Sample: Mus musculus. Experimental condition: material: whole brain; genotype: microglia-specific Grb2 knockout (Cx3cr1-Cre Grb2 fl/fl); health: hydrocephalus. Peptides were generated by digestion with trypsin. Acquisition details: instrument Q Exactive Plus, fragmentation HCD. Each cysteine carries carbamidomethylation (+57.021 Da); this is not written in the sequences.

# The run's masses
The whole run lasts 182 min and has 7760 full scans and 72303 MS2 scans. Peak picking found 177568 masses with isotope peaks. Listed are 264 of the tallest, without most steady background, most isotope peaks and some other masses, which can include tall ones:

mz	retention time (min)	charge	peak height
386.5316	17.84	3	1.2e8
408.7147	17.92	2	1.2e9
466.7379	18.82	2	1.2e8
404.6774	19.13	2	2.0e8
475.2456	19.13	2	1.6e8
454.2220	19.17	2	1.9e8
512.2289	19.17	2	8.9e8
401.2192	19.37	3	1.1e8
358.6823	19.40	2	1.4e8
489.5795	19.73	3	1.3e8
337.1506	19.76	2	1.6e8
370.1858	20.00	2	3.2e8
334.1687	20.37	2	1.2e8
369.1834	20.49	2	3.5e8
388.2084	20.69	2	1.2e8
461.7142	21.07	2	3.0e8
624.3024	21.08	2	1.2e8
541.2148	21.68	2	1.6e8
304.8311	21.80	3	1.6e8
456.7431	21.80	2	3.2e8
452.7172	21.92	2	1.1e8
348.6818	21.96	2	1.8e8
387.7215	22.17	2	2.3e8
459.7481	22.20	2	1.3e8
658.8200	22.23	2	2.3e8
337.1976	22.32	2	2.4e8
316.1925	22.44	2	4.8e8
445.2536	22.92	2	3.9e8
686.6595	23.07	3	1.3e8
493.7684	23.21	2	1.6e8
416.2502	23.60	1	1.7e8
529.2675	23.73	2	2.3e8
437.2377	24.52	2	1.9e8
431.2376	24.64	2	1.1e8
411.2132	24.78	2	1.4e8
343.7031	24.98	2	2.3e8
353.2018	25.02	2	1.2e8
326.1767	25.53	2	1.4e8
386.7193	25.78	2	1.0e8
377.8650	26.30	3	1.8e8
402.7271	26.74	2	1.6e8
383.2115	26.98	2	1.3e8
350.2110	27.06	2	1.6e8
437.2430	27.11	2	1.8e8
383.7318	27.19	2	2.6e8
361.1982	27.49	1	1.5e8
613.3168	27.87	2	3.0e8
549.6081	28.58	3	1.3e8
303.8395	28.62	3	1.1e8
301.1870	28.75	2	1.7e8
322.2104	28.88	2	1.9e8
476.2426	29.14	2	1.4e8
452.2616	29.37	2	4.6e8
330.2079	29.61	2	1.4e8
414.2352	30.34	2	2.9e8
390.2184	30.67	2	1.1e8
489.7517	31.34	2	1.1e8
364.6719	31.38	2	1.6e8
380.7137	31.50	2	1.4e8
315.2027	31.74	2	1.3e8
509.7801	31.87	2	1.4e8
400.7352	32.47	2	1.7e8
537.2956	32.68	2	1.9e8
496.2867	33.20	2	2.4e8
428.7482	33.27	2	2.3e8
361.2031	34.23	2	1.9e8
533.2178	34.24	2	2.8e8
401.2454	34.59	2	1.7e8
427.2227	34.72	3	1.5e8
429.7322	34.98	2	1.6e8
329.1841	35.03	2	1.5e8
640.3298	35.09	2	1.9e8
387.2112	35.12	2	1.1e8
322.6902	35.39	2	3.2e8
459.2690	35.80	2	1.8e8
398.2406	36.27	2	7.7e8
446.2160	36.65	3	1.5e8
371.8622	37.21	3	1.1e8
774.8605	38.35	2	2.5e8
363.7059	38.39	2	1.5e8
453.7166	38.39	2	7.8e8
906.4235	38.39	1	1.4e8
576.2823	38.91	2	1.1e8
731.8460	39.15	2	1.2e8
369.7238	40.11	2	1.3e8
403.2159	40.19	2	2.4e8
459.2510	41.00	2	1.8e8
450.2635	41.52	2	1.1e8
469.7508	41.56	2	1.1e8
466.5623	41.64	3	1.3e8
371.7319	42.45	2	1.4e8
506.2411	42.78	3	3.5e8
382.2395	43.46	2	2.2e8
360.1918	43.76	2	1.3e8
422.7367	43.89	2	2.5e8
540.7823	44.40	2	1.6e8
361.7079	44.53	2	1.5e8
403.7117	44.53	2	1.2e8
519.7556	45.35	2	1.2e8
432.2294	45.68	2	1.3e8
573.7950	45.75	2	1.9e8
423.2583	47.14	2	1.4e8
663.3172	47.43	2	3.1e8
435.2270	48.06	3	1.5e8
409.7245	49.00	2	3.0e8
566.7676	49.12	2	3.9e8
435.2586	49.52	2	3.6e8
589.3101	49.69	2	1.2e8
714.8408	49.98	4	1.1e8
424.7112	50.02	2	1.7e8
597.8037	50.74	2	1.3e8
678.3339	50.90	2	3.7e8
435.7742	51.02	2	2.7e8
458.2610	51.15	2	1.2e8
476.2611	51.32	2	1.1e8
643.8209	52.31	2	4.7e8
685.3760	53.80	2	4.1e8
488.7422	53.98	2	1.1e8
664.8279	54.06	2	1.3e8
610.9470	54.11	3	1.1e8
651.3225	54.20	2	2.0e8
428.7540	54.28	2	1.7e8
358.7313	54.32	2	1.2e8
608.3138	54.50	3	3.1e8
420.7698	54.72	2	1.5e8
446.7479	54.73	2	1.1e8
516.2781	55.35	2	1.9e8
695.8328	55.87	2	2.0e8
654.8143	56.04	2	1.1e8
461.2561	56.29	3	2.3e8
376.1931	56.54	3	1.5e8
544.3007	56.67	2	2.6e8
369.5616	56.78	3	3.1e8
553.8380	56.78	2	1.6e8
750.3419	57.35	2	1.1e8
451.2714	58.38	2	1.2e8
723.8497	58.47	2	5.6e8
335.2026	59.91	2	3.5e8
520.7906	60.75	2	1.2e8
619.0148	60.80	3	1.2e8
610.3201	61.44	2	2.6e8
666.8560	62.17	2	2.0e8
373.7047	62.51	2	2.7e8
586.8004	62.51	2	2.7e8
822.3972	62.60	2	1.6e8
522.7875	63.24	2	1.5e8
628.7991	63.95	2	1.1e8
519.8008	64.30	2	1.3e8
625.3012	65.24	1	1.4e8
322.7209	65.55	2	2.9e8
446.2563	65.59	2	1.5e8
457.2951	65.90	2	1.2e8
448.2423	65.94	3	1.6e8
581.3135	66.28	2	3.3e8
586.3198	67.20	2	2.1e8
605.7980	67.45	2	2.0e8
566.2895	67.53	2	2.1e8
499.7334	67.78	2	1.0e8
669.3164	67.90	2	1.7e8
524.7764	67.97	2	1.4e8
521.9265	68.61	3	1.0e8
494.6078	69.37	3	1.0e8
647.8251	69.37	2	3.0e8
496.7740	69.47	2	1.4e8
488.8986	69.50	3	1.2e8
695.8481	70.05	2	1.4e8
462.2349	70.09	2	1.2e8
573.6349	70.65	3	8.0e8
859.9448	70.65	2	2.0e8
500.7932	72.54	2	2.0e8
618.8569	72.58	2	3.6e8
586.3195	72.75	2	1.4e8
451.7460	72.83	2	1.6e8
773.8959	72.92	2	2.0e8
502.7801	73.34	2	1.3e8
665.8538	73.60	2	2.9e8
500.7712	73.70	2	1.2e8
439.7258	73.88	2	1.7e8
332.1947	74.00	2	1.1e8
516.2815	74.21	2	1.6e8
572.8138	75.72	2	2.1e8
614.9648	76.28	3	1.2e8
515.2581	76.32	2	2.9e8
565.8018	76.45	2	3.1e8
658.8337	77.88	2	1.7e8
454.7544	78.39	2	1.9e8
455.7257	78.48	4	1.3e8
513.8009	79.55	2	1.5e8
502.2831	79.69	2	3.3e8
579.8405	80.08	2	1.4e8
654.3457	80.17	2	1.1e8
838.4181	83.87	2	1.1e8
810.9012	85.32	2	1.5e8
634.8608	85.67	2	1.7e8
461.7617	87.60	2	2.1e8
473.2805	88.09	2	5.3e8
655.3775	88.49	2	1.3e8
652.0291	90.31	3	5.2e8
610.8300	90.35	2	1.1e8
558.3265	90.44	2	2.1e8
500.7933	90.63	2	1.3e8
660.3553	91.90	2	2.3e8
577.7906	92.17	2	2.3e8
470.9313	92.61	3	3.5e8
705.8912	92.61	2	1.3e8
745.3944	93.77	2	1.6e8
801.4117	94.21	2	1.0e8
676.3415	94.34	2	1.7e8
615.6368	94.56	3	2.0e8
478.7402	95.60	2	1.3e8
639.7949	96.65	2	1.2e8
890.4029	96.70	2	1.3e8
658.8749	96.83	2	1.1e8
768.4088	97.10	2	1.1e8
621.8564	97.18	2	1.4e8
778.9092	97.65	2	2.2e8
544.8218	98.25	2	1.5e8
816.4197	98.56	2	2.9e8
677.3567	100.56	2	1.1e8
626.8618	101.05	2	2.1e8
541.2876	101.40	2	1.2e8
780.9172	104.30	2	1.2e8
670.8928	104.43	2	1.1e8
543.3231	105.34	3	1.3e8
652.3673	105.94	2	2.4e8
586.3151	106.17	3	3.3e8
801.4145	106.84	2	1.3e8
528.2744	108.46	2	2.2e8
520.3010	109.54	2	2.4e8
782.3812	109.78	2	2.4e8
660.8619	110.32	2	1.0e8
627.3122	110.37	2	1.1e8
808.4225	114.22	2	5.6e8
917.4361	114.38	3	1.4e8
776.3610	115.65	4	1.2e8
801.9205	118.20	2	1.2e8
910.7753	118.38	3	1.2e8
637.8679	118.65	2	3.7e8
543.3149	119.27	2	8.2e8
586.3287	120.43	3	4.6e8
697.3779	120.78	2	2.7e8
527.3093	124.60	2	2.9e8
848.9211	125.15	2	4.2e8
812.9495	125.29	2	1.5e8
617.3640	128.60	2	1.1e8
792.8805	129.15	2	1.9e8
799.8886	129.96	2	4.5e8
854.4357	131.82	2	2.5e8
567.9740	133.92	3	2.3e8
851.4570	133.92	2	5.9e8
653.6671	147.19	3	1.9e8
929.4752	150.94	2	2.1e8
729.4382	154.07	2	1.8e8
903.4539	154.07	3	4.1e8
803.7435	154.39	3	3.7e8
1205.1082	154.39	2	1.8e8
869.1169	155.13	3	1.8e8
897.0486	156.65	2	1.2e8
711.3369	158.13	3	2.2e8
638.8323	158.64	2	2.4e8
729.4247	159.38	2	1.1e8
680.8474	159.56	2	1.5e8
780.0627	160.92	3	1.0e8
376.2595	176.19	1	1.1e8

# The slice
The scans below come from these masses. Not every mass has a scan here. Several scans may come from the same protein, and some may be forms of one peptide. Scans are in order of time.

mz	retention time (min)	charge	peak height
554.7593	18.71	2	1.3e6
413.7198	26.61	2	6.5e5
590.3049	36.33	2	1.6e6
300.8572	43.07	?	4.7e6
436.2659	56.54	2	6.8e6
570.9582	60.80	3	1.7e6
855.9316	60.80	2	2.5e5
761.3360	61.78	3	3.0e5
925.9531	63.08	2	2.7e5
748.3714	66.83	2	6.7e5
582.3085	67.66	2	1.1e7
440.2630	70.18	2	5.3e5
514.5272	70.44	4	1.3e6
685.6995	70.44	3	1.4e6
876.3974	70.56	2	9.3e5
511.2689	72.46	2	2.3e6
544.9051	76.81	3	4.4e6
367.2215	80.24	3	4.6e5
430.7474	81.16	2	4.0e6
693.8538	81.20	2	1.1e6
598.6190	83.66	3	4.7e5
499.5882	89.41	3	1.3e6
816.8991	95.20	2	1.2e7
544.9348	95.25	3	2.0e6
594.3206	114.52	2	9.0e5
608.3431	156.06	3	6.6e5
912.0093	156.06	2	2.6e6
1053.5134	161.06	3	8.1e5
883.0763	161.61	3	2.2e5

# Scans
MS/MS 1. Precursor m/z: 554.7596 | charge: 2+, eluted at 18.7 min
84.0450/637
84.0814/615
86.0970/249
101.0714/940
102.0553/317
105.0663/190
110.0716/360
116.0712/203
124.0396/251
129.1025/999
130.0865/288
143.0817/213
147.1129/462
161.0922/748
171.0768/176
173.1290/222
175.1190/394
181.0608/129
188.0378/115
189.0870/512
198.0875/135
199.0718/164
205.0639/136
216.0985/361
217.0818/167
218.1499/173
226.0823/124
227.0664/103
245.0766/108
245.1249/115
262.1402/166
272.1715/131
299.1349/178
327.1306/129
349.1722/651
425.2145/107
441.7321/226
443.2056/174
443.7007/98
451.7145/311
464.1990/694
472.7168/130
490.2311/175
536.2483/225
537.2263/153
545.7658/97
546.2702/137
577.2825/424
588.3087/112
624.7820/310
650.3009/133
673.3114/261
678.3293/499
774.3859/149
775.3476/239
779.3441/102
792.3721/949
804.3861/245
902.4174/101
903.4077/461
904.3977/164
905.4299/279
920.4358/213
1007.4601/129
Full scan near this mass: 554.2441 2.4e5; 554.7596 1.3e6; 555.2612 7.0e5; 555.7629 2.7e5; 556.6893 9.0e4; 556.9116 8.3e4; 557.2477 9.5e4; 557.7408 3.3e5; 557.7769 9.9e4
Peak annotations: y1 147.1129, y2 262.1402, y3 349.1722, y4 464.1990, y5 577.2825, y6 678.3293, y7 792.3721, y8 920.4358, y9 1007.4601, b2 189.0870, y1-H2O 129.1025, y1-NH3 130.0865, y7-NH3 775.3476, y8-H2O 902.4174, y8-NH3 903.4077, y8-H2O++ 451.7145, b2-H2O 171.0768, b3-H2O 299.1349, a2 161.0922, int. SQ-H2O 198.0875, int. SQ 216.0985, immonium Q-NH3 84.0450, immonium K-NH3 84.0814, immonium L/I 86.0970, immonium Q 101.0714
Match: TSQNTLDSDK
Estimated probability: 0.95
Source protein: Triple functional domain protein (Trio, Q0KL02)

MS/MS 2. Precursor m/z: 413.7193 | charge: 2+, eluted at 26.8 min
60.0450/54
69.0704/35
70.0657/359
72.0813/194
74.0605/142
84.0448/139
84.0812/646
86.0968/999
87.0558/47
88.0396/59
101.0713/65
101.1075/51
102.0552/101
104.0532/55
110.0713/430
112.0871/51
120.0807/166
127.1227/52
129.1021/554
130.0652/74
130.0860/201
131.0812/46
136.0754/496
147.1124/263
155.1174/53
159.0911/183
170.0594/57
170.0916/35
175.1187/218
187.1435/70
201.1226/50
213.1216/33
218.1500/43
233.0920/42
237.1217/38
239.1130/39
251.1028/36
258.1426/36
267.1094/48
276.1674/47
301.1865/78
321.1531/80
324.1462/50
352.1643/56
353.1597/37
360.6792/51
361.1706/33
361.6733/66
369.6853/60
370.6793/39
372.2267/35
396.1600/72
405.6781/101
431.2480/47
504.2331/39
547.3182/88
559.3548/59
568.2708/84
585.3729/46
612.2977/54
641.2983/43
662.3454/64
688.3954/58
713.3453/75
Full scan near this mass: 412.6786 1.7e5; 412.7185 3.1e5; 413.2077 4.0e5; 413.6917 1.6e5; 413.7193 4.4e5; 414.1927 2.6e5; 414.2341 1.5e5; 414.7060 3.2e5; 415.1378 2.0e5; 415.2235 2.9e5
Peak annotations: no ion series assigned
Match: unassigned

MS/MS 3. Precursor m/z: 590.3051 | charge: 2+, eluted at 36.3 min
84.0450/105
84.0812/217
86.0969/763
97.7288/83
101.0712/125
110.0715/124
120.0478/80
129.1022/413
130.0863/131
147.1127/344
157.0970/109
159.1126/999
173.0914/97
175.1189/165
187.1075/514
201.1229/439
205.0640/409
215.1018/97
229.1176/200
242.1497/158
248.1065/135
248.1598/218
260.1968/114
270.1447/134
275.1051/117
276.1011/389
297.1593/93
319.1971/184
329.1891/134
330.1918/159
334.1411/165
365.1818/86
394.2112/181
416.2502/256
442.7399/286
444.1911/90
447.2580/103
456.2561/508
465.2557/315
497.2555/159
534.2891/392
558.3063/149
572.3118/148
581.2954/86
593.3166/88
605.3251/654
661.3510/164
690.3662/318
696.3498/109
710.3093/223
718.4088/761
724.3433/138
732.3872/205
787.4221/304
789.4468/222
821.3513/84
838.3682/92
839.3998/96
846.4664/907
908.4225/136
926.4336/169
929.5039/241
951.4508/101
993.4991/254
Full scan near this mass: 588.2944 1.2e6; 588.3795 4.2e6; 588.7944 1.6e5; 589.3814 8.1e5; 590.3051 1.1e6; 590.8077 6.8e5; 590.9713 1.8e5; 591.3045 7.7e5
Peak annotations: y1 147.1127, y2 248.1598, y3 319.1971, y4 447.2580, y5 534.2891, y6 605.3251, y7 718.4088, y8 789.4468, y9 846.4664, y10 993.4991, y10++ 497.2555, b2 187.1075, b3 334.1411, y1-H2O 129.1022, y1-NH3 130.0863, y10-CH4SO 929.5039, y10-CH4SO++ 465.2557, b3-CH4SO 270.1447, b5-H2O 444.1911, a2 159.1126, prec-CH4SO++ 558.3063, prec-H2O++ 581.2954, int. AT 173.0914, int. M[Oxidation]G 205.0640, int. GAL 242.1497, int. M[Oxidation]GA 276.1011, immonium Q-NH3 84.0450, immonium K-NH3 84.0812, immonium L/I 86.0969, immonium Q 101.0712
Match: SVM[Oxidation]GALASQATK
Estimated probability: 0.99
Source protein: 26S proteasome non-ATPase regulatory subunit 4 (Psmd4, O35226)

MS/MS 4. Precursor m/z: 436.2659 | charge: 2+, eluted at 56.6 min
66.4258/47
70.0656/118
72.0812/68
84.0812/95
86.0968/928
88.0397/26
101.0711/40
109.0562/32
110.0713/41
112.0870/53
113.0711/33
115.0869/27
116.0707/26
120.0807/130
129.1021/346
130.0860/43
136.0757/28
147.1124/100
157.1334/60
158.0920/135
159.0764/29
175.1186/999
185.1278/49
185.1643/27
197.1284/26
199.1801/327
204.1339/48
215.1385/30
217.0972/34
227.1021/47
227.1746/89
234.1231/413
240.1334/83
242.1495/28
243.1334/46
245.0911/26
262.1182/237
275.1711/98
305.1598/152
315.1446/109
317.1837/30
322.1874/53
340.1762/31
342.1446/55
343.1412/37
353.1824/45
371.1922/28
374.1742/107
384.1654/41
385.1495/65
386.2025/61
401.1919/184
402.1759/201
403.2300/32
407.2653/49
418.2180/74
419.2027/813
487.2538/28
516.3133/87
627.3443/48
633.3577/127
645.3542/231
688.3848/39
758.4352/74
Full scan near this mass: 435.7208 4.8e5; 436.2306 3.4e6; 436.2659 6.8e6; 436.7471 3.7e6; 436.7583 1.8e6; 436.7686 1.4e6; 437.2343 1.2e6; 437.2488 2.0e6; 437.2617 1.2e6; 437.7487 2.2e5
Peak annotations: y1 147.1124, y2 204.1339, y3 275.1711, y4 403.2300, y5 516.3133, y6 645.3542, y7 758.4352, b2 227.1746, y1-H2O 129.1021, y1-NH3 130.0860, y4-NH3 386.2025, y6-H2O 627.3443, a2 199.1801, int. ELQ-H2O 353.1824, int. ELQ 371.1922, immonium K-NH3 84.0812, immonium L/I 86.0968, immonium Q 101.0711
Match: LLELQAGK
Estimated probability: 0.99
Source protein: Glucosidase 2 subunit beta (Prkcsh, O08795)

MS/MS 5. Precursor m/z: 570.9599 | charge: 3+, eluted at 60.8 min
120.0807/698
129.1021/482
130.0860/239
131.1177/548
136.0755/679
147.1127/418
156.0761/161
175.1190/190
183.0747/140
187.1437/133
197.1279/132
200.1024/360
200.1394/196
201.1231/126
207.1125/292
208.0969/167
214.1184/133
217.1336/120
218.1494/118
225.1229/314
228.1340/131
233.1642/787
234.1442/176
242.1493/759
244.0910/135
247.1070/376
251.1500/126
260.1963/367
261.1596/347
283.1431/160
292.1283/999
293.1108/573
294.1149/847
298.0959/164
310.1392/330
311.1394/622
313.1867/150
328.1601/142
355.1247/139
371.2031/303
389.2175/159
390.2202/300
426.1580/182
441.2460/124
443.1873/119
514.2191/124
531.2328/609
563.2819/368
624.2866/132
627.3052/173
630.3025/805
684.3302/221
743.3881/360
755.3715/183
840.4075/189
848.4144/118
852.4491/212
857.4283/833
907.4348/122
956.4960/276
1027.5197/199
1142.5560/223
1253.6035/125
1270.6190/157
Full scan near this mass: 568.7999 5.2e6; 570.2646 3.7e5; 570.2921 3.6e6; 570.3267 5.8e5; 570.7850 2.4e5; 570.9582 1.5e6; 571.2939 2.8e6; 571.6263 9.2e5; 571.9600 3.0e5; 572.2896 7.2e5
Peak annotations: y1 147.1127, y2 234.1442, y3 371.2031, y4 531.2328, y5 630.3025, y6 743.3881, y7 857.4283, y8 956.4960, y10 1142.5560, y11 1270.6190, b2 242.1493, b3 313.1867, b4 441.2460, b6 684.3302, b7 755.3715, y1-H2O 129.1021, y1-NH3 130.0860, y7-NH3 840.4075, y11-NH3 1253.6035, y11-NH3++ 627.3052, b2-NH3 225.1229, int. QAQ 328.1601, int. AQQD 443.1873
Match: LQAQQDAVNIVCHSK
Estimated probability: 0.99
Source protein: 26S proteasome non-ATPase regulatory subunit 4 (Psmd4, O35226)

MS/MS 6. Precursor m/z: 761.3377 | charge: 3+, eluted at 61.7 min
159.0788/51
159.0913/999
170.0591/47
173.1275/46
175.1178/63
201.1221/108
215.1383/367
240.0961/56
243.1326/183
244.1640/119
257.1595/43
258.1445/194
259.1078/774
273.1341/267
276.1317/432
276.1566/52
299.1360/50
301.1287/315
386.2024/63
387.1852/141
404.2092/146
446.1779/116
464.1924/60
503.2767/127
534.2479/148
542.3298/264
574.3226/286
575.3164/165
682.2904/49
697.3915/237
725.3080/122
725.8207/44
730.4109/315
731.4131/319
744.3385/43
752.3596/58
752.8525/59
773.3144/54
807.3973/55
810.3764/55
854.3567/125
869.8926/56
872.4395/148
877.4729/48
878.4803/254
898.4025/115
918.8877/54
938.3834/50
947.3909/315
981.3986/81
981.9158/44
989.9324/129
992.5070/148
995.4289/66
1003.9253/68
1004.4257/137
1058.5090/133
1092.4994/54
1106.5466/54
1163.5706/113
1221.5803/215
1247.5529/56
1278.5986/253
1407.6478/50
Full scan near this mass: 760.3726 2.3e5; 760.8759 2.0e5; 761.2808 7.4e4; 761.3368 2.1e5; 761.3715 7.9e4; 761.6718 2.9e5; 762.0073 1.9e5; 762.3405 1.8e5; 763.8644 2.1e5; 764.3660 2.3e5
Peak annotations: y2 276.1317, b6 682.2904, b7 810.3764, b13++ 725.3080, b15++ 854.3567, b16++ 918.8877, b17++ 947.3909, b18++ 1003.9253, b17-H2O++ 938.3834, b18-NH3++ 995.4289, immonium W 159.0913, b18++ isotope 1004.4257
Match: SNQTNHKPSPDQDEEEGIWA
Estimated probability: 0.90
Source protein: a variant or close relative of ELKS/Rab6-interacting/CAST family member 1 (Erc1, Q99MI1)

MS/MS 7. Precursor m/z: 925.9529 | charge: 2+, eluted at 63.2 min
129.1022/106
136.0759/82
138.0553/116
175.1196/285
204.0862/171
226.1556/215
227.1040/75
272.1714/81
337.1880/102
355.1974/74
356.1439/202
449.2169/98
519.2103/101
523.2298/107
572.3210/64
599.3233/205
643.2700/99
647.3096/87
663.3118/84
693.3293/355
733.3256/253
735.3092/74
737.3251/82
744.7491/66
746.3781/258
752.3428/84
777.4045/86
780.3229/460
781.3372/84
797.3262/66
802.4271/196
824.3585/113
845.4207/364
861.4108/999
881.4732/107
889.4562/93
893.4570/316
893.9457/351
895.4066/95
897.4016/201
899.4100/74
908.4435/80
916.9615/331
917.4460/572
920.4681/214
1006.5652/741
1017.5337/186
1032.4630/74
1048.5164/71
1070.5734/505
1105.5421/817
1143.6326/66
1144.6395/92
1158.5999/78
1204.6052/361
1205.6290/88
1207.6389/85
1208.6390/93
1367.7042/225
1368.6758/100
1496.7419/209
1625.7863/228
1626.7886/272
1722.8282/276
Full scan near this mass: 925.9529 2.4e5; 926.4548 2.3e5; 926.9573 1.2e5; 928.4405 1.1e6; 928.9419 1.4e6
Peak annotations: y1 175.1196, y4 523.2298, y6 693.3293, y8 920.4681, y9 1048.5164, y10 1105.5421, y11 1204.6052, y13 1496.7419, y14 1625.7863, y15 1722.8282, b2 226.1556, b3 355.1974, b5 647.3096, b6 746.3781, b10 1158.5999, b3-H2O 337.1880, prec-H2O++ 916.9615, prec-NH3++ 917.4460, int. PEE 356.1439, int. PEEY 519.2103, immonium Y 136.0759, y14 isotope 1626.7886
Match: KPEEYVGQNIGLSTCR
Estimated probability: 0.99
Source protein: NmrA-like family domain-containing protein 1 (Nmral1, Q8K2T1)

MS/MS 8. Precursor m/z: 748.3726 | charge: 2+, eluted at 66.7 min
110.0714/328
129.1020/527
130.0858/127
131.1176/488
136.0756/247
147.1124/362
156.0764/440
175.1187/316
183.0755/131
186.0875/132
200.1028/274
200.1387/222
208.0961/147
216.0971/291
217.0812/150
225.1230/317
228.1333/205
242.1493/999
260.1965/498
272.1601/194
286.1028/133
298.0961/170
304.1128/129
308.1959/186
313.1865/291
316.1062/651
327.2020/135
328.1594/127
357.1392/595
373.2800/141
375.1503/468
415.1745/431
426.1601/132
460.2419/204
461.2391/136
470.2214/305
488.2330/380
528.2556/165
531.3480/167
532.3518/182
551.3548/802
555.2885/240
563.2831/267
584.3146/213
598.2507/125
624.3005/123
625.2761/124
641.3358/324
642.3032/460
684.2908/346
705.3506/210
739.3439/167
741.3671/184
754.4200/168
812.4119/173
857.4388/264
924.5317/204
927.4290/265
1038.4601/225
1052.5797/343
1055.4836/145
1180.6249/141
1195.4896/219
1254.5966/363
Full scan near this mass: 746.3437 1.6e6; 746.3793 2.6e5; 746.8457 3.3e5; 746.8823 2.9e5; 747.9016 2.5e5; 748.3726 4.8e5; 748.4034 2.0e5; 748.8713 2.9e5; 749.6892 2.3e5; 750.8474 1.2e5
Relative to scan 5, this peptide measures about 215.13 Da lighter. Recurring here: that scan's b2 and b3. Shifted by that mass: scan 5's y3 to 156.0764 (y1 here), y4 to 316.1062 (y2 here), y5 to 415.1745 (y3 here), y6 to 528.2556 (y4 here), y7 to 642.3032 (y5 here).
Peak annotations: y1 156.0764, y2 316.1062, y3 415.1745, y4 528.2556, y5 642.3032, y6 741.3671, y7 812.4119, y8 927.4290, y9 1055.4836, y11 1254.5966, b2 242.1493, b3 313.1865, b11 1180.6249, y2-H2O 298.0961, y5-NH3 625.2761, y9-NH3 1038.4601, b2-NH3 225.1230, int. VNI 327.2020, int. QAQ 328.1594, immonium H 110.0714
Match: LQAQQDAVNIVCH
Estimated probability: 0.99
Source protein: 26S proteasome non-ATPase regulatory subunit 4 (Psmd4, O35226)

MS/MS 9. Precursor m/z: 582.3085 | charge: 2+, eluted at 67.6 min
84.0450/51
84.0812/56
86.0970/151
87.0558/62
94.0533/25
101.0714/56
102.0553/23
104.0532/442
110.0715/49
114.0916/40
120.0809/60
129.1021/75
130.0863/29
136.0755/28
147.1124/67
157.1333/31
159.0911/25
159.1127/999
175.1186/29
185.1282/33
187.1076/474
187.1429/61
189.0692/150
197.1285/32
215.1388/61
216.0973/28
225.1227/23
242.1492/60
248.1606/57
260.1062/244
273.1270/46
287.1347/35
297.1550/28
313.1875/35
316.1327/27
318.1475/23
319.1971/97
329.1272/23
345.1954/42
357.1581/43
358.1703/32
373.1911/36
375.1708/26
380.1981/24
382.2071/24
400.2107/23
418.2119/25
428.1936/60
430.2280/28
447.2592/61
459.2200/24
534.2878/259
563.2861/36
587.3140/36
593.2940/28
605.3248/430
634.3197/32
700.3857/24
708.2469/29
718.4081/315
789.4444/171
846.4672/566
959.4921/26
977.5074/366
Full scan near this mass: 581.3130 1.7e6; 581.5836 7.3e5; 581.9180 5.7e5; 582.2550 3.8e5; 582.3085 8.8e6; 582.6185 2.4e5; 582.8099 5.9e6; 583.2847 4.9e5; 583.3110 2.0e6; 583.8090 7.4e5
Compared with scan 3, this peptide measures about 15.99 Da lighter. Shared peaks include that scan's y2, y3, y4, y5, y6, y7, y8 and y9. Moved by the same mass: that scan's b3 to 318.1475, y10 to 977.5074.
Peak annotations: y1 147.1124, y2 248.1606, y3 319.1971, y4 447.2592, y5 534.2878, y6 605.3248, y7 718.4081, y8 789.4444, y9 846.4672, y10 977.5074, b2 187.1076, b3 318.1475, b4 375.1708, y1-H2O 129.1021, y1-NH3 130.0863, y4-NH3 430.2280, y6-H2O 587.3140, y10-H2O 959.4921, b4-H2O 357.1581, b5-H2O 428.1936, a2 159.1127, int. AL-CO 157.1333, int. AL 185.1282, int. MG 189.0692, int. SQ 216.0973, int. GAL 242.1492, int. MGA 260.1062, int. ASQ 287.1347, int. GALA 313.1875, int. ASQA 358.1703, int. MGAL 373.1911, immonium Q-NH3 84.0450, immonium K-NH3 84.0812, immonium L/I 86.0970, immonium Q 101.0714, immonium M 104.0532
Match: SVMGALASQATK
Estimated probability: 0.99
Source protein: 26S proteasome non-ATPase regulatory subunit 4 (Psmd4, O35226)

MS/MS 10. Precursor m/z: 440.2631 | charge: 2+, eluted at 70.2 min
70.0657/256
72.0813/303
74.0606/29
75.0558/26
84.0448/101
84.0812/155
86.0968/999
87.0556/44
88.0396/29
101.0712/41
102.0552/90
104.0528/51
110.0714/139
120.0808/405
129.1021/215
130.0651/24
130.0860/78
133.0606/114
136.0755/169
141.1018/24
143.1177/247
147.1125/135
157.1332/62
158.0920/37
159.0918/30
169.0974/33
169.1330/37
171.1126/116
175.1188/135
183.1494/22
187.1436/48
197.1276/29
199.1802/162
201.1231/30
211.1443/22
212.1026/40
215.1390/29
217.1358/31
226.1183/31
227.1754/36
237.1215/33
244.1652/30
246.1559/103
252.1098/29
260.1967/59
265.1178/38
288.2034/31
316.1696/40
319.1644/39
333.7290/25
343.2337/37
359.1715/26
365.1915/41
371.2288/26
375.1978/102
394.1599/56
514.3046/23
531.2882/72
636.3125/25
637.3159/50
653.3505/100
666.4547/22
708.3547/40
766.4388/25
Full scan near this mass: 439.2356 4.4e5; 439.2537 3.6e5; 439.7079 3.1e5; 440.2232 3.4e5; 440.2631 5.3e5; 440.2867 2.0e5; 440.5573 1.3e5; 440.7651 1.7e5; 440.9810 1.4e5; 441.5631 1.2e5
Peak annotations: y1 147.1125, y2 260.1967, y5 653.3505, y6 766.4388, b2 227.1754, y1-H2O 129.1021, y1-NH3 130.0860, y3-H2O 371.2288, a2 199.1802, int. TYE 394.1599, immonium T 74.0606, immonium E-H2O 84.0448, immonium K-NH3 84.0812, immonium L/I 86.0968, immonium E 102.0552, immonium Y 136.0755
Match: LLTYELK
Estimated probability: 0.95
Source protein: Transient receptor potential cation channel subfamily M member 7 (Trpm7, Q923J1) (or a close relative)

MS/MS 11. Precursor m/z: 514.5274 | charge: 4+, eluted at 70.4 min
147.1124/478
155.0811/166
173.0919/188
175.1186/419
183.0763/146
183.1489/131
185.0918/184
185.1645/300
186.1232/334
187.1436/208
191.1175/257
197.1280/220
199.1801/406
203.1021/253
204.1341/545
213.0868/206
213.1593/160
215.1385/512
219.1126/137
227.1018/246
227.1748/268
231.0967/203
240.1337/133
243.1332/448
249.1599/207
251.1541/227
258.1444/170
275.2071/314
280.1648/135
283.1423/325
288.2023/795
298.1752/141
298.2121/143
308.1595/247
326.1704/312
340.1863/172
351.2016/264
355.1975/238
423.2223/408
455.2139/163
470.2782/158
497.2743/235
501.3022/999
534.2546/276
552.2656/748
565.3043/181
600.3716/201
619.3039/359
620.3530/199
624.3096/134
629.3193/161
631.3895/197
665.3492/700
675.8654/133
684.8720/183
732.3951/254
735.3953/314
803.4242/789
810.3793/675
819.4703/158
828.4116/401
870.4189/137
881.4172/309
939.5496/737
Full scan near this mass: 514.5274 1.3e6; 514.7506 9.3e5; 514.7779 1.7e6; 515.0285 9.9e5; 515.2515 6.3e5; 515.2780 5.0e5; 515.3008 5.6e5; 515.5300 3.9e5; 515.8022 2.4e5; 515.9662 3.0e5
Peak annotations: y1 147.1124, y2 275.2071, y4 501.3022, y4++ 251.1541, y5 600.3716, y8 939.5496, y8++ 470.2782, y11++ 620.3530, y12++ 684.8720, y13++ 735.3953, b2 231.0967, y12-H2O++ 675.8654, b2-H2O 213.0868, b3-H2O 326.1704, b4-H2O 455.2139, a2 203.1021, int. PLE 340.1863, int. PEK 355.1975, int. PLEVPE 665.3492
Match: ETIELTEDGKPLEVPEKK
Estimated probability: 0.99
Source protein: Vesicular glutamate transporter 2 (Slc17a6, Q8BLE7)

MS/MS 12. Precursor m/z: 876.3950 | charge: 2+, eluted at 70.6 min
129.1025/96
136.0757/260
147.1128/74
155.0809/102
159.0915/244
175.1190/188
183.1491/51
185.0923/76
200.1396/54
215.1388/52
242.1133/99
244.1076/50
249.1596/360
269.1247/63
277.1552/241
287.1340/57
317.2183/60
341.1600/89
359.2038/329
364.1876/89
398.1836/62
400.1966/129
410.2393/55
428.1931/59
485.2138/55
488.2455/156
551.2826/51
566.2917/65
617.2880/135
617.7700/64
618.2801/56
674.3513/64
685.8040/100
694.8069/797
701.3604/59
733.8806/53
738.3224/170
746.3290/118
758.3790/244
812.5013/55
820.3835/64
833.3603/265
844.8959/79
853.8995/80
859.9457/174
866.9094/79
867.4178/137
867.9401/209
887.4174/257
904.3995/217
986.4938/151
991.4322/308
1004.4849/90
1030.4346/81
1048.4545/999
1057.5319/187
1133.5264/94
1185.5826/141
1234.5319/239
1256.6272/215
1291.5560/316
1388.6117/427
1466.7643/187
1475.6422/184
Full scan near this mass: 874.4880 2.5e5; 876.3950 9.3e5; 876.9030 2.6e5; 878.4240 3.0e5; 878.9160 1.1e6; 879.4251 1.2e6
Peak annotations: y1 175.1190, y3 359.2038, y4 488.2455, y5 617.2880, y6 746.3290, y7 833.3603, y8 904.3995, y9 991.4322, y10 1048.4545, y11 1234.5319, y11++ 617.7700, y12 1291.5560, y13 1388.6117, y13++ 694.8069, y14 1475.6422, y14++ 738.3224, b2 277.1552, b3 364.1876, y10-H2O 1030.4346, y13-H2O++ 685.8040, a2 249.1596, int. PG 155.0809, int. SP 185.0923, int. SPG 242.1133, int. GW 244.1076, int. PGW 341.1600, int. PGWG 398.1836, int. SPGW 428.1931, int. PGWGS 485.2138, immonium Y 136.0757, immonium W 159.0915
Match: YLSPGWGSASEEEPSR
Estimated probability: 0.99
Source protein: La-related protein 6 (Larp6, Q8BN59)
Likely also present: IEYNVEHSVDYVER, 2+, precursor 876.41. Ions: y4 566.2917, y7 867.4178, y8 1004.4849, y9 1133.5264

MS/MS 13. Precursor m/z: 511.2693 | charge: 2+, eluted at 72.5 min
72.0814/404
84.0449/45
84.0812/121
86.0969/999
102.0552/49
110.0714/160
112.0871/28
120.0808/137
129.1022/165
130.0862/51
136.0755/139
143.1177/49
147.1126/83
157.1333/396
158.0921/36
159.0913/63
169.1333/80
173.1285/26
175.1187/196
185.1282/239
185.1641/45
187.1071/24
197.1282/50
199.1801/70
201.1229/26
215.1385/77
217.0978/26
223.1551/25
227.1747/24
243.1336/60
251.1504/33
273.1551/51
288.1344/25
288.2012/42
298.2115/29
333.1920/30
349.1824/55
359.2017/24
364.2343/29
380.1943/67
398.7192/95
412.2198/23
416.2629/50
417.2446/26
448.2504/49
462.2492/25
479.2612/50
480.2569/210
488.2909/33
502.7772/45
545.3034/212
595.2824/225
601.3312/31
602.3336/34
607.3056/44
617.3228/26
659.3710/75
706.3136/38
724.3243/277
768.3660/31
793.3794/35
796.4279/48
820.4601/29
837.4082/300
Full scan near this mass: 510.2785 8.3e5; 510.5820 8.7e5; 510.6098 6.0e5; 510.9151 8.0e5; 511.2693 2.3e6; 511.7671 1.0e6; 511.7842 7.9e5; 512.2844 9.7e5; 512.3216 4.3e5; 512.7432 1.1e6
Peak annotations: y1 175.1187, y4 480.2569, y5 595.2824, y6 724.3243, y7 837.4082, b2 185.1282, b3 298.2115, y1-NH3 158.0921, y4-H2O 462.2492, y6-H2O 706.3136, a2 157.1333, int. LL-CO 199.1801, int. LE-CO 215.1385, int. LL 227.1747, int. LE 243.1336, immonium E-H2O 84.0449, immonium L/I 86.0969, immonium E 102.0552, immonium R-NH3 112.0871, immonium F 120.0808
Match: ALLEDGTFR
Estimated probability: 0.99
Source protein: NmrA-like family domain-containing protein 1 (Nmral1, Q8K2T1)

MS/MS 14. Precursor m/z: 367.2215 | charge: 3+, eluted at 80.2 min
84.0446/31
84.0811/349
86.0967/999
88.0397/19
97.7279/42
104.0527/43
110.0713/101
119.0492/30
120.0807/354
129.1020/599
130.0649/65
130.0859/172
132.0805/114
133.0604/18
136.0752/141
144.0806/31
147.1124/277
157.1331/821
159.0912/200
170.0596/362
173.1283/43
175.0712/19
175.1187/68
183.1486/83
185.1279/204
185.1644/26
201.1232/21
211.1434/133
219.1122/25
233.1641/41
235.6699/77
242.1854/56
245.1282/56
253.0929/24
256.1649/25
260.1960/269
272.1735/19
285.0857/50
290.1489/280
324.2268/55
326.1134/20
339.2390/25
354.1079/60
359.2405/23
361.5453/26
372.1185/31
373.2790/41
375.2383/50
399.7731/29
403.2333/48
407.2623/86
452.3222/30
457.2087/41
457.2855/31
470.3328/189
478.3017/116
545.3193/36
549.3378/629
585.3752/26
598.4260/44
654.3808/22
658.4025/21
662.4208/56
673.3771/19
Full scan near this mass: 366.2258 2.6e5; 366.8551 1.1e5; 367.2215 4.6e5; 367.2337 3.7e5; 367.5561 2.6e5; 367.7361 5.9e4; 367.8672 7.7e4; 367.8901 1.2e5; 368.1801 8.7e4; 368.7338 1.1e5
Peak annotations: y1 147.1124, y2 260.1960, y3 373.2790, y4 470.3328, y4++ 235.6699, y5 598.4260, y7++ 399.7731, y8++ 457.2855, y1-H2O 129.1020, y1-NH3 130.0859, y2-H2O 242.1854, y4-H2O 452.3222, prec-NH3+++ 361.5453, int. PLL 324.2268, int. IKP 339.2390, immonium K-NH3 84.0811, immonium L/I 86.0967, immonium D 88.0397, immonium W 159.0912
Match: WDSIKPLLK
Estimated probability: 0.99
Source protein: Triple functional domain protein (Trio, Q0KL02)
Likely also present: ALAAFLK, 2+, precursor 367.23. Ions: b2 185.1279, b3 256.1649, y3 407.2623, y4 478.3017, y5 549.3378, y6 662.4208

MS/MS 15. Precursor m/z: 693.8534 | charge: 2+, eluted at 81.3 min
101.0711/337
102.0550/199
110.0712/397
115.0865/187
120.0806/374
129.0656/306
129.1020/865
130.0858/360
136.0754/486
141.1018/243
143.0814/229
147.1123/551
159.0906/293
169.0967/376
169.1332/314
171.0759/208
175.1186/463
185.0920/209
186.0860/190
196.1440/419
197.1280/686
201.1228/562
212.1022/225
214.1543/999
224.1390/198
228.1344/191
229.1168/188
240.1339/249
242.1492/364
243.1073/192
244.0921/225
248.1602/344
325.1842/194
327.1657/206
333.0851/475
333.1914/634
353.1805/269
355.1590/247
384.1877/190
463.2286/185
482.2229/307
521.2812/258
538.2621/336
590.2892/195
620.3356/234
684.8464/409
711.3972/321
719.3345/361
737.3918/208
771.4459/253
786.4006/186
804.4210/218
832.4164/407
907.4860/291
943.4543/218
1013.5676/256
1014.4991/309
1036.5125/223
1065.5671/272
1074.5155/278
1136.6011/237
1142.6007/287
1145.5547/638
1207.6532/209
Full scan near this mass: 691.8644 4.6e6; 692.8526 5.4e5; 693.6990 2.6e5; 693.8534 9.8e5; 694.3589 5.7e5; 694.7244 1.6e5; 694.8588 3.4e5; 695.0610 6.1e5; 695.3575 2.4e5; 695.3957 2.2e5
Peak annotations: y1 147.1123, y2 333.1914, y4 590.2892, y5 719.3345, y6 832.4164, y8 1074.5155, y9 1145.5547, b2 242.1492, y1-H2O 129.1020, y1-NH3 130.0858, y7-NH3 943.4543, b2-H2O 224.1390, b5-NH3 538.2621, a1 101.0711, a2 214.1543, prec-H2O++ 684.8464, immonium E 102.0550, immonium W 159.0906
Match: QIANQLEQEWK
Estimated probability: 0.99
Source protein: Triple functional domain protein (Trio, Q0KL02)

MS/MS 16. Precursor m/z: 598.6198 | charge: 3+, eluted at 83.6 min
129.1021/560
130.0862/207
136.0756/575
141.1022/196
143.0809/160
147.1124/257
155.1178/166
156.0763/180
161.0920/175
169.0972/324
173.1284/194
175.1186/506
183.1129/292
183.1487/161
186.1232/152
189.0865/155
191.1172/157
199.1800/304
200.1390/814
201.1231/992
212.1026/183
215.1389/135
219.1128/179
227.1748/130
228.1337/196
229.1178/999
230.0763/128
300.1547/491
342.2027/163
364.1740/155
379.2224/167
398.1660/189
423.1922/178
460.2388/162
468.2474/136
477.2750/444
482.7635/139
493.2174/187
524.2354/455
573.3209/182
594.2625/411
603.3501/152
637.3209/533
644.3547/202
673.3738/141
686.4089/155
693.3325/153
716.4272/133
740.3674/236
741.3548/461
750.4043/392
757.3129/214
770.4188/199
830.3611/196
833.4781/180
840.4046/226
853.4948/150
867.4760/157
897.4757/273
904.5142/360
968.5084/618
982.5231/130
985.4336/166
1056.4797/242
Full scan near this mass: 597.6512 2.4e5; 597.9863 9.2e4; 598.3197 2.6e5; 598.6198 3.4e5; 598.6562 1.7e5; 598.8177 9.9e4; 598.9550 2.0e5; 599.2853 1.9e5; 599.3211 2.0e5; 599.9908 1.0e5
Peak annotations: y1 156.0763, y3 364.1740, y4 493.2174, y5 594.2625, y6 757.3129, y8 985.4336, y9 1056.4797, y15++ 840.4046, b2 228.1337, a2 200.1390, immonium Y 136.0756
Match: NIDNPAIADIYTEHAH
Estimated probability: 0.98
Source protein: WD repeat-containing protein 1 (Wdr1, O88342)

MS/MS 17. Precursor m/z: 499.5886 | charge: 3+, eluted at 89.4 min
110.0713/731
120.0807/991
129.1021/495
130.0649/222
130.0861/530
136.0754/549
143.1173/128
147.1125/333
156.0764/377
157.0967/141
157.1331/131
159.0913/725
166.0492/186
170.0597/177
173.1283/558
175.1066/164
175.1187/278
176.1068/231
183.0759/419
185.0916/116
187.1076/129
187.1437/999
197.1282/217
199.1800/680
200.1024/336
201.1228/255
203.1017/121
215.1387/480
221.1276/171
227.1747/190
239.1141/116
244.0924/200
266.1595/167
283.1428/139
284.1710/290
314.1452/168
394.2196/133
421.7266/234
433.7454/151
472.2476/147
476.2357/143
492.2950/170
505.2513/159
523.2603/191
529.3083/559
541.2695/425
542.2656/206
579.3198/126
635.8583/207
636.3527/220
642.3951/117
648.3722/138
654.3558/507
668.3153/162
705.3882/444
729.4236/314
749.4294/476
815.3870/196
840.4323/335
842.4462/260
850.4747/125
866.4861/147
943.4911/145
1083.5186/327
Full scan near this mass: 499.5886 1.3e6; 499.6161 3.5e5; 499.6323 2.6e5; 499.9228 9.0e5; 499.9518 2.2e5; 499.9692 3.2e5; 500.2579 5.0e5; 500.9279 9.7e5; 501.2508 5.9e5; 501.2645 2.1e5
Peak annotations: y1 147.1125, y2 284.1710, y4 541.2695, y5 654.3558, y6 840.4323, y8 1083.5186, y8++ 542.2656, b2 200.1024, y1-H2O 129.1021, y1-NH3 130.0861, y2-H2O 266.1595, y3-H2O 394.2196, y4-H2O 523.2603, y7-NH3++ 476.2357, b2-NH3 183.0759, b3-H2O 283.1428, immonium H 110.0713, immonium W 159.0913
Match: AQTLDQWLEQHK
Estimated probability: 0.99
Source protein: NmrA-like family domain-containing protein 1 (Nmral1, Q8K2T1)

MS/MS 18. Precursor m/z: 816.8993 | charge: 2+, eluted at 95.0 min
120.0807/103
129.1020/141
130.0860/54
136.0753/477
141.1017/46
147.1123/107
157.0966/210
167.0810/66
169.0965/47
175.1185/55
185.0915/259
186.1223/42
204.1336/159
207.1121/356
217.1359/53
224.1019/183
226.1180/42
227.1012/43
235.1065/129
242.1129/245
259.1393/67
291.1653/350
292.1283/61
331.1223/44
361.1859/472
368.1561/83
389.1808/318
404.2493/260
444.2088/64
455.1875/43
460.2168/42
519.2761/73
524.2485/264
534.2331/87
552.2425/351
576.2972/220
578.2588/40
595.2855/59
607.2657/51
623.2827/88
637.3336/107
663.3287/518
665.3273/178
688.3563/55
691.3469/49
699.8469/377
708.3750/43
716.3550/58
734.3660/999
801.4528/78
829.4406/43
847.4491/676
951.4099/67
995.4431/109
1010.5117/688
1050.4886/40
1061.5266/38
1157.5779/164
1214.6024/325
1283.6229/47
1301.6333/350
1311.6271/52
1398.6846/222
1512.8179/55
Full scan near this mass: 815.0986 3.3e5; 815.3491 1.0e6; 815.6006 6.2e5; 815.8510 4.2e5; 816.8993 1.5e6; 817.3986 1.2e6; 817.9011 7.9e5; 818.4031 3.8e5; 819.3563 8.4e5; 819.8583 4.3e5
Peak annotations: y1 147.1123, y2 204.1336, y3 291.1653, y4 404.2493, y5 519.2761, y6 576.2972, y7 663.3287, y8 734.3660, y9 847.4491, y10 1010.5117, y11 1157.5779, y12 1214.6024, y13 1301.6333, y14 1398.6846, y14++ 699.8469, b2 235.1065, b6 623.2827, y1-H2O 129.1020, y1-NH3 130.0860, y2-H2O 186.1223, y8-H2O 716.3550, y9-H2O 829.4406, y13-H2O 1283.6229, a2 207.1121, a6 595.2855, int. AP-CO 141.1017, int. PS-CO 157.0966, int. PS-H2O 167.0810, int. AP 169.0965, int. PS 185.0915, int. PSG-H2O 224.1019, int. PSG 242.1129, int. SGF 292.1283, int. ASGD 331.1223, int. PSGF 389.1808, int. SGFY 455.1875, int. PSGFY 552.2425, int. PSGFYI 665.3273, immonium F 120.0807, immonium Y 136.0753
Match: YAPSGFYIASGDISGK
Estimated probability: 0.99
Source protein: WD repeat-containing protein 1 (Wdr1, O88342)

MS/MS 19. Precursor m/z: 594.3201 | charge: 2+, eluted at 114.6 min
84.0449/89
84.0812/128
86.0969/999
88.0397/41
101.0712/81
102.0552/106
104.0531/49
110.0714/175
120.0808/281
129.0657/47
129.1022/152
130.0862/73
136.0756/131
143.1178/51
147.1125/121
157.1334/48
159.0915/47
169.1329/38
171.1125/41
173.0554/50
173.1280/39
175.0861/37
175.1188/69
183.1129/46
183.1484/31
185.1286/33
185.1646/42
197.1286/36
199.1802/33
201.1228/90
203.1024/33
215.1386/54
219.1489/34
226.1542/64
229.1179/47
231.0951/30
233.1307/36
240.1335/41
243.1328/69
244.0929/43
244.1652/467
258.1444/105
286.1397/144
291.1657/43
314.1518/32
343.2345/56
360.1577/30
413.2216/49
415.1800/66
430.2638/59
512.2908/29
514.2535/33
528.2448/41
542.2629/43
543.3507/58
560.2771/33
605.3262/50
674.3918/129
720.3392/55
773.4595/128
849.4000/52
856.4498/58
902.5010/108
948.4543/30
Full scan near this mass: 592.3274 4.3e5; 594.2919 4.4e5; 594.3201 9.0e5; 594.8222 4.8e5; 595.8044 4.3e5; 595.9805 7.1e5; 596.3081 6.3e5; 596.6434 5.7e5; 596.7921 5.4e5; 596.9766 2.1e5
Peak annotations: y1 147.1125, y2 244.1652, y3 343.2345, y4 430.2638, y5 543.3507, y6 674.3918, y7 773.4595, y8 902.5010, b2 173.0554, b3 286.1397, b4 415.1800, b5 514.2535, y1-H2O 129.1022, y1-NH3 130.0862, y2-H2O 226.1542, a1 88.0397, a3 258.1444, int. GL-CO 143.1178, int. VP-CO 169.1329, int. GL 171.1125, int. LS-CO 173.1280, int. LS-H2O 183.1129, int. VP 197.1286, int. LS 201.1228, int. LE-CO 215.1386, int. EV 229.1179, int. LE 243.1328, int. EVM 360.1577, immonium E-H2O 84.0449, immonium K-NH3 84.0812, immonium L/I 86.0969, immonium E 102.0552, immonium M 104.0531
Match: DGLEVMLSVPK
Estimated probability: 0.99
Source protein: Triple functional domain protein (Trio, Q0KL02) (or a close relative)

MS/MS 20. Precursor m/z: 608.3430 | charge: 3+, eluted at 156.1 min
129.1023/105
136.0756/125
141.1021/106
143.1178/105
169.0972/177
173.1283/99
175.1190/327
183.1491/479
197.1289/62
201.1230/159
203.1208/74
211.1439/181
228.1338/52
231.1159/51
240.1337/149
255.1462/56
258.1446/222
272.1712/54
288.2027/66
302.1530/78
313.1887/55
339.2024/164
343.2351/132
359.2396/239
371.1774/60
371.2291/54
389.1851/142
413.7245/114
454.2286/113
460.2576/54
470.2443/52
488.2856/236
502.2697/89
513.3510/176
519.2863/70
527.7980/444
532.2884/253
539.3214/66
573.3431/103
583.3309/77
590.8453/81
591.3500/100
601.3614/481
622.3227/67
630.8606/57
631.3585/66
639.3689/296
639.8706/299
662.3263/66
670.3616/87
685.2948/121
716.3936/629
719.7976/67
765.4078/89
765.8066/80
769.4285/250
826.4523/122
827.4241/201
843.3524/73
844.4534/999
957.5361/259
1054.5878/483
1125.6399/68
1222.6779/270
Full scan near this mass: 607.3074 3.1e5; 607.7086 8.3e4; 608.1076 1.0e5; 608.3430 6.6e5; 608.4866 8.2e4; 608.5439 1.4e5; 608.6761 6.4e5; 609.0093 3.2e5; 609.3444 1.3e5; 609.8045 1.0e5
Peak annotations: y1 175.1190, y2 288.2027, y3 359.2396, y4 488.2856, y5 601.3614, y6 716.3936, y7 844.4534, y8 957.5361, y9 1054.5878, y9++ 527.7980, y11 1222.6779, b2 201.1230, b3 258.1446, b4 371.2291, b5 502.2697, b8 769.4285, y7-NH3 827.4241, y7-H2O++ 413.7245, y9-NH3++ 519.2863, b3-H2O 240.1337, b6-H2O 583.3309, a2 173.1283, a4 343.2351, int. PA-CO 141.1021, int. PA 169.0972, int. PI-CO 183.1491, int. VP 197.1289, int. MV-CO 203.1208, int. PI 211.1439, int. MV 231.1159, int. GIM 302.1530, int. PIQ 339.2024, int. SGIM 389.1851, int. PIQD 454.2286, int. PAPIQD 622.3227
Match: LSGIMVPAPIQDLEALR
Estimated probability: 0.99
Source protein: Ataxin-10 (Atxn10, P28658)

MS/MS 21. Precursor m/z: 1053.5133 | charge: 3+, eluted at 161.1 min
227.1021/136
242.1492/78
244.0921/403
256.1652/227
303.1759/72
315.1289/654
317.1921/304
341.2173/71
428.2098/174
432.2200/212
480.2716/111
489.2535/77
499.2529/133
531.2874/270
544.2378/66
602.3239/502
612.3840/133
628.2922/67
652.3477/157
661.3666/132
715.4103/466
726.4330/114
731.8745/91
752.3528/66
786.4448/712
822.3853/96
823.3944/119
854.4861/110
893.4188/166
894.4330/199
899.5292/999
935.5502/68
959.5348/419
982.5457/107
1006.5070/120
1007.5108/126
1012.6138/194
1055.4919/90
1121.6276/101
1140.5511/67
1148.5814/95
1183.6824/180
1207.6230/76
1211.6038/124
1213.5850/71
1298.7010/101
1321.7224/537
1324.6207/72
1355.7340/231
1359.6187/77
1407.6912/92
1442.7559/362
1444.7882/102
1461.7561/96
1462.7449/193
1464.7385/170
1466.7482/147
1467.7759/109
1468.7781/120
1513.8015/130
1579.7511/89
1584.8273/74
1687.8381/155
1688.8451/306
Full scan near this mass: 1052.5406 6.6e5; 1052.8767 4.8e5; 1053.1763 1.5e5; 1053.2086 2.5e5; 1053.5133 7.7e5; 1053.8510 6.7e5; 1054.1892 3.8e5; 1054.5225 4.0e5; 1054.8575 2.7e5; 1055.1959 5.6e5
Peak annotations: y3 317.1921, y4 432.2200, y5 531.2874, y6 602.3239, y7 715.4103, y8 786.4448, y9 899.5292, y10 1012.6138, y12 1183.6824, y13 1298.7010, y14 1355.7340, y15 1442.7559, y16 1513.8015, y17 1584.8273, b10-NH3 1055.4919, int. ALA 256.1652, int. NIL 341.2173
Match: QALAEQCLSALTQCAASGDGNILALAVDAAR
Estimated probability: 0.90
Source protein: Methylmalonyl-CoA mutase, mitochondrial (Mmut, P16332)

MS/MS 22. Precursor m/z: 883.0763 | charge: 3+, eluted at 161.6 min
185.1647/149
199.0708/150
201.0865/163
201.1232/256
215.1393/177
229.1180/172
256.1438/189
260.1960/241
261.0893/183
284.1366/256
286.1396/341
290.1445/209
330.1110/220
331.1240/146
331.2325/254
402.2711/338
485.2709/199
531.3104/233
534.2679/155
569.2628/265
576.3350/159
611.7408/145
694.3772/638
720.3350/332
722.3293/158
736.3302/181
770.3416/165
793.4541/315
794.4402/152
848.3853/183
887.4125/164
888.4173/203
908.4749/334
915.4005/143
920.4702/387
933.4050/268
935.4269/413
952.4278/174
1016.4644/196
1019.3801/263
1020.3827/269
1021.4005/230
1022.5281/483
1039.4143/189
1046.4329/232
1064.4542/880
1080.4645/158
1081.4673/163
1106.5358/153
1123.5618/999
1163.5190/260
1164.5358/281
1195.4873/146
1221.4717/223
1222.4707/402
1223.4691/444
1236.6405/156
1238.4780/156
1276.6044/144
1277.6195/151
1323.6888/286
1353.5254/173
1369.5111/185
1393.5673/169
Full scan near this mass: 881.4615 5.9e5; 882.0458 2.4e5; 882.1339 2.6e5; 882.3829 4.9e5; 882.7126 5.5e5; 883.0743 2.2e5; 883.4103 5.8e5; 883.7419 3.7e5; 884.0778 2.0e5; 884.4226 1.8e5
Peak annotations: y2 260.1960, y3 331.2325, y4 402.2711, y5 531.3104, y6 694.3772, y7 793.4541, y8 908.4749, y9 1022.5281, y10 1123.5618, y11 1236.6405, y12 1323.6888, b3 286.1396, b5 569.2628, b8 770.3416, b9 933.4050, b10 1064.4542, b11 1195.4873, y10-NH3 1106.5358, b9-H2O 915.4005, b10-H2O 1046.4329, b13-H2O 1393.5673, int. EA 201.0865, int. SL 201.1232, int. LT 215.1393, int. PW-CO 256.1438, int. ME 261.0893, int. PW 284.1366, int. TND 331.1240
Match: VADPWGGSYMMESLTNDVYEAALK
Estimated probability: 0.99
Source protein: Methylmalonyl-CoA mutase, mitochondrial (Mmut, P16332)

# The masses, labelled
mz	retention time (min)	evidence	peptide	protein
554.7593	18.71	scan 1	TSQNTLDSDK	Trio
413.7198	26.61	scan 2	not assigned	-
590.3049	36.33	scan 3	SVM[Oxidation]GALASQATK	Psmd4
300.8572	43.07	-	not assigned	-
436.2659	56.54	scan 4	LLELQAGK	Prkcsh
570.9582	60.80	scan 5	LQAQQDAVNIVCHSK	Psmd4
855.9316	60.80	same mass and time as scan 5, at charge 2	LQAQQDAVNIVCHSK	Psmd4
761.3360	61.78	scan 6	SNQTNHKPSPDQDEEEGIWA	a variant or close relative of Erc1
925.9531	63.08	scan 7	KPEEYVGQNIGLSTCR	Nmral1
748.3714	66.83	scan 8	LQAQQDAVNIVCH	Psmd4
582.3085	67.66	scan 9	SVMGALASQATK	Psmd4
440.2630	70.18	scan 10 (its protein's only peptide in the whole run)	LLTYELK	Trpm7 (or a close relative) (rests on one peptide)
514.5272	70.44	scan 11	ETIELTEDGKPLEVPEKK	Slc17a6
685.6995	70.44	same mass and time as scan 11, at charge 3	ETIELTEDGKPLEVPEKK	Slc17a6
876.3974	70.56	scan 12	YLSPGWGSASEEEPSR	Larp6
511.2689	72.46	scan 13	ALLEDGTFR	Nmral1
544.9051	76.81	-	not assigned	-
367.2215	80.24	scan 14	WDSIKPLLK	Trio
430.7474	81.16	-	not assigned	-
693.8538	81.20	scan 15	QIANQLEQEWK	Trio
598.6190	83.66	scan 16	NIDNPAIADIYTEHAH	Wdr1
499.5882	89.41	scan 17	AQTLDQWLEQHK	Nmral1
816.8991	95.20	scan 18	YAPSGFYIASGDISGK	Wdr1
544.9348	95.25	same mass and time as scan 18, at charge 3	YAPSGFYIASGDISGK	Wdr1
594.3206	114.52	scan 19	DGLEVMLSVPK	Trio (or a close relative)
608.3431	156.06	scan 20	LSGIMVPAPIQDLEALR	Atxn10
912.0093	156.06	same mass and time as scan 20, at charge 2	LSGIMVPAPIQDLEALR	Atxn10
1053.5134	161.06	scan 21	QALAEQCLSALTQCAASGDGNILALAVDAAR	Mmut
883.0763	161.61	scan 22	VADPWGGSYMMESLTNDVYEAALK	Mmut

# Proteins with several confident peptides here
- Scans 1, 14, 15 and 19: 4 peptides of Triple functional domain protein (Trio, Q0KL02). These scans cover residues 135-143, 421-431, 1452-1462 and 1644-1653 of its 3102 residues. 1 of the peptides could also come from a close relative.
- Scans 3, 5, 8 and 9: 3 peptides of 26S proteasome non-ATPase regulatory subunit 4 (Psmd4, O35226). These scans cover residues 26-40 and 353-364 of its 376 residues.
- Scans 7, 13 and 17: 3 peptides of NmrA-like family domain-containing protein 1 (Nmral1, Q8K2T1). These scans cover residues 23-31, 213-228 and 292-303 of its 309 residues.
- Scans 16 and 18: 2 peptides of WD repeat-containing protein 1 (Wdr1, O88342). These scans cover residues 44-59 and 66-81 of its 606 residues.
- Scans 21 and 22: 2 peptides of Methylmalonyl-CoA mutase, mitochondrial (Mmut, P16332). These scans cover residues 419-442 and 525-555 of its 748 residues.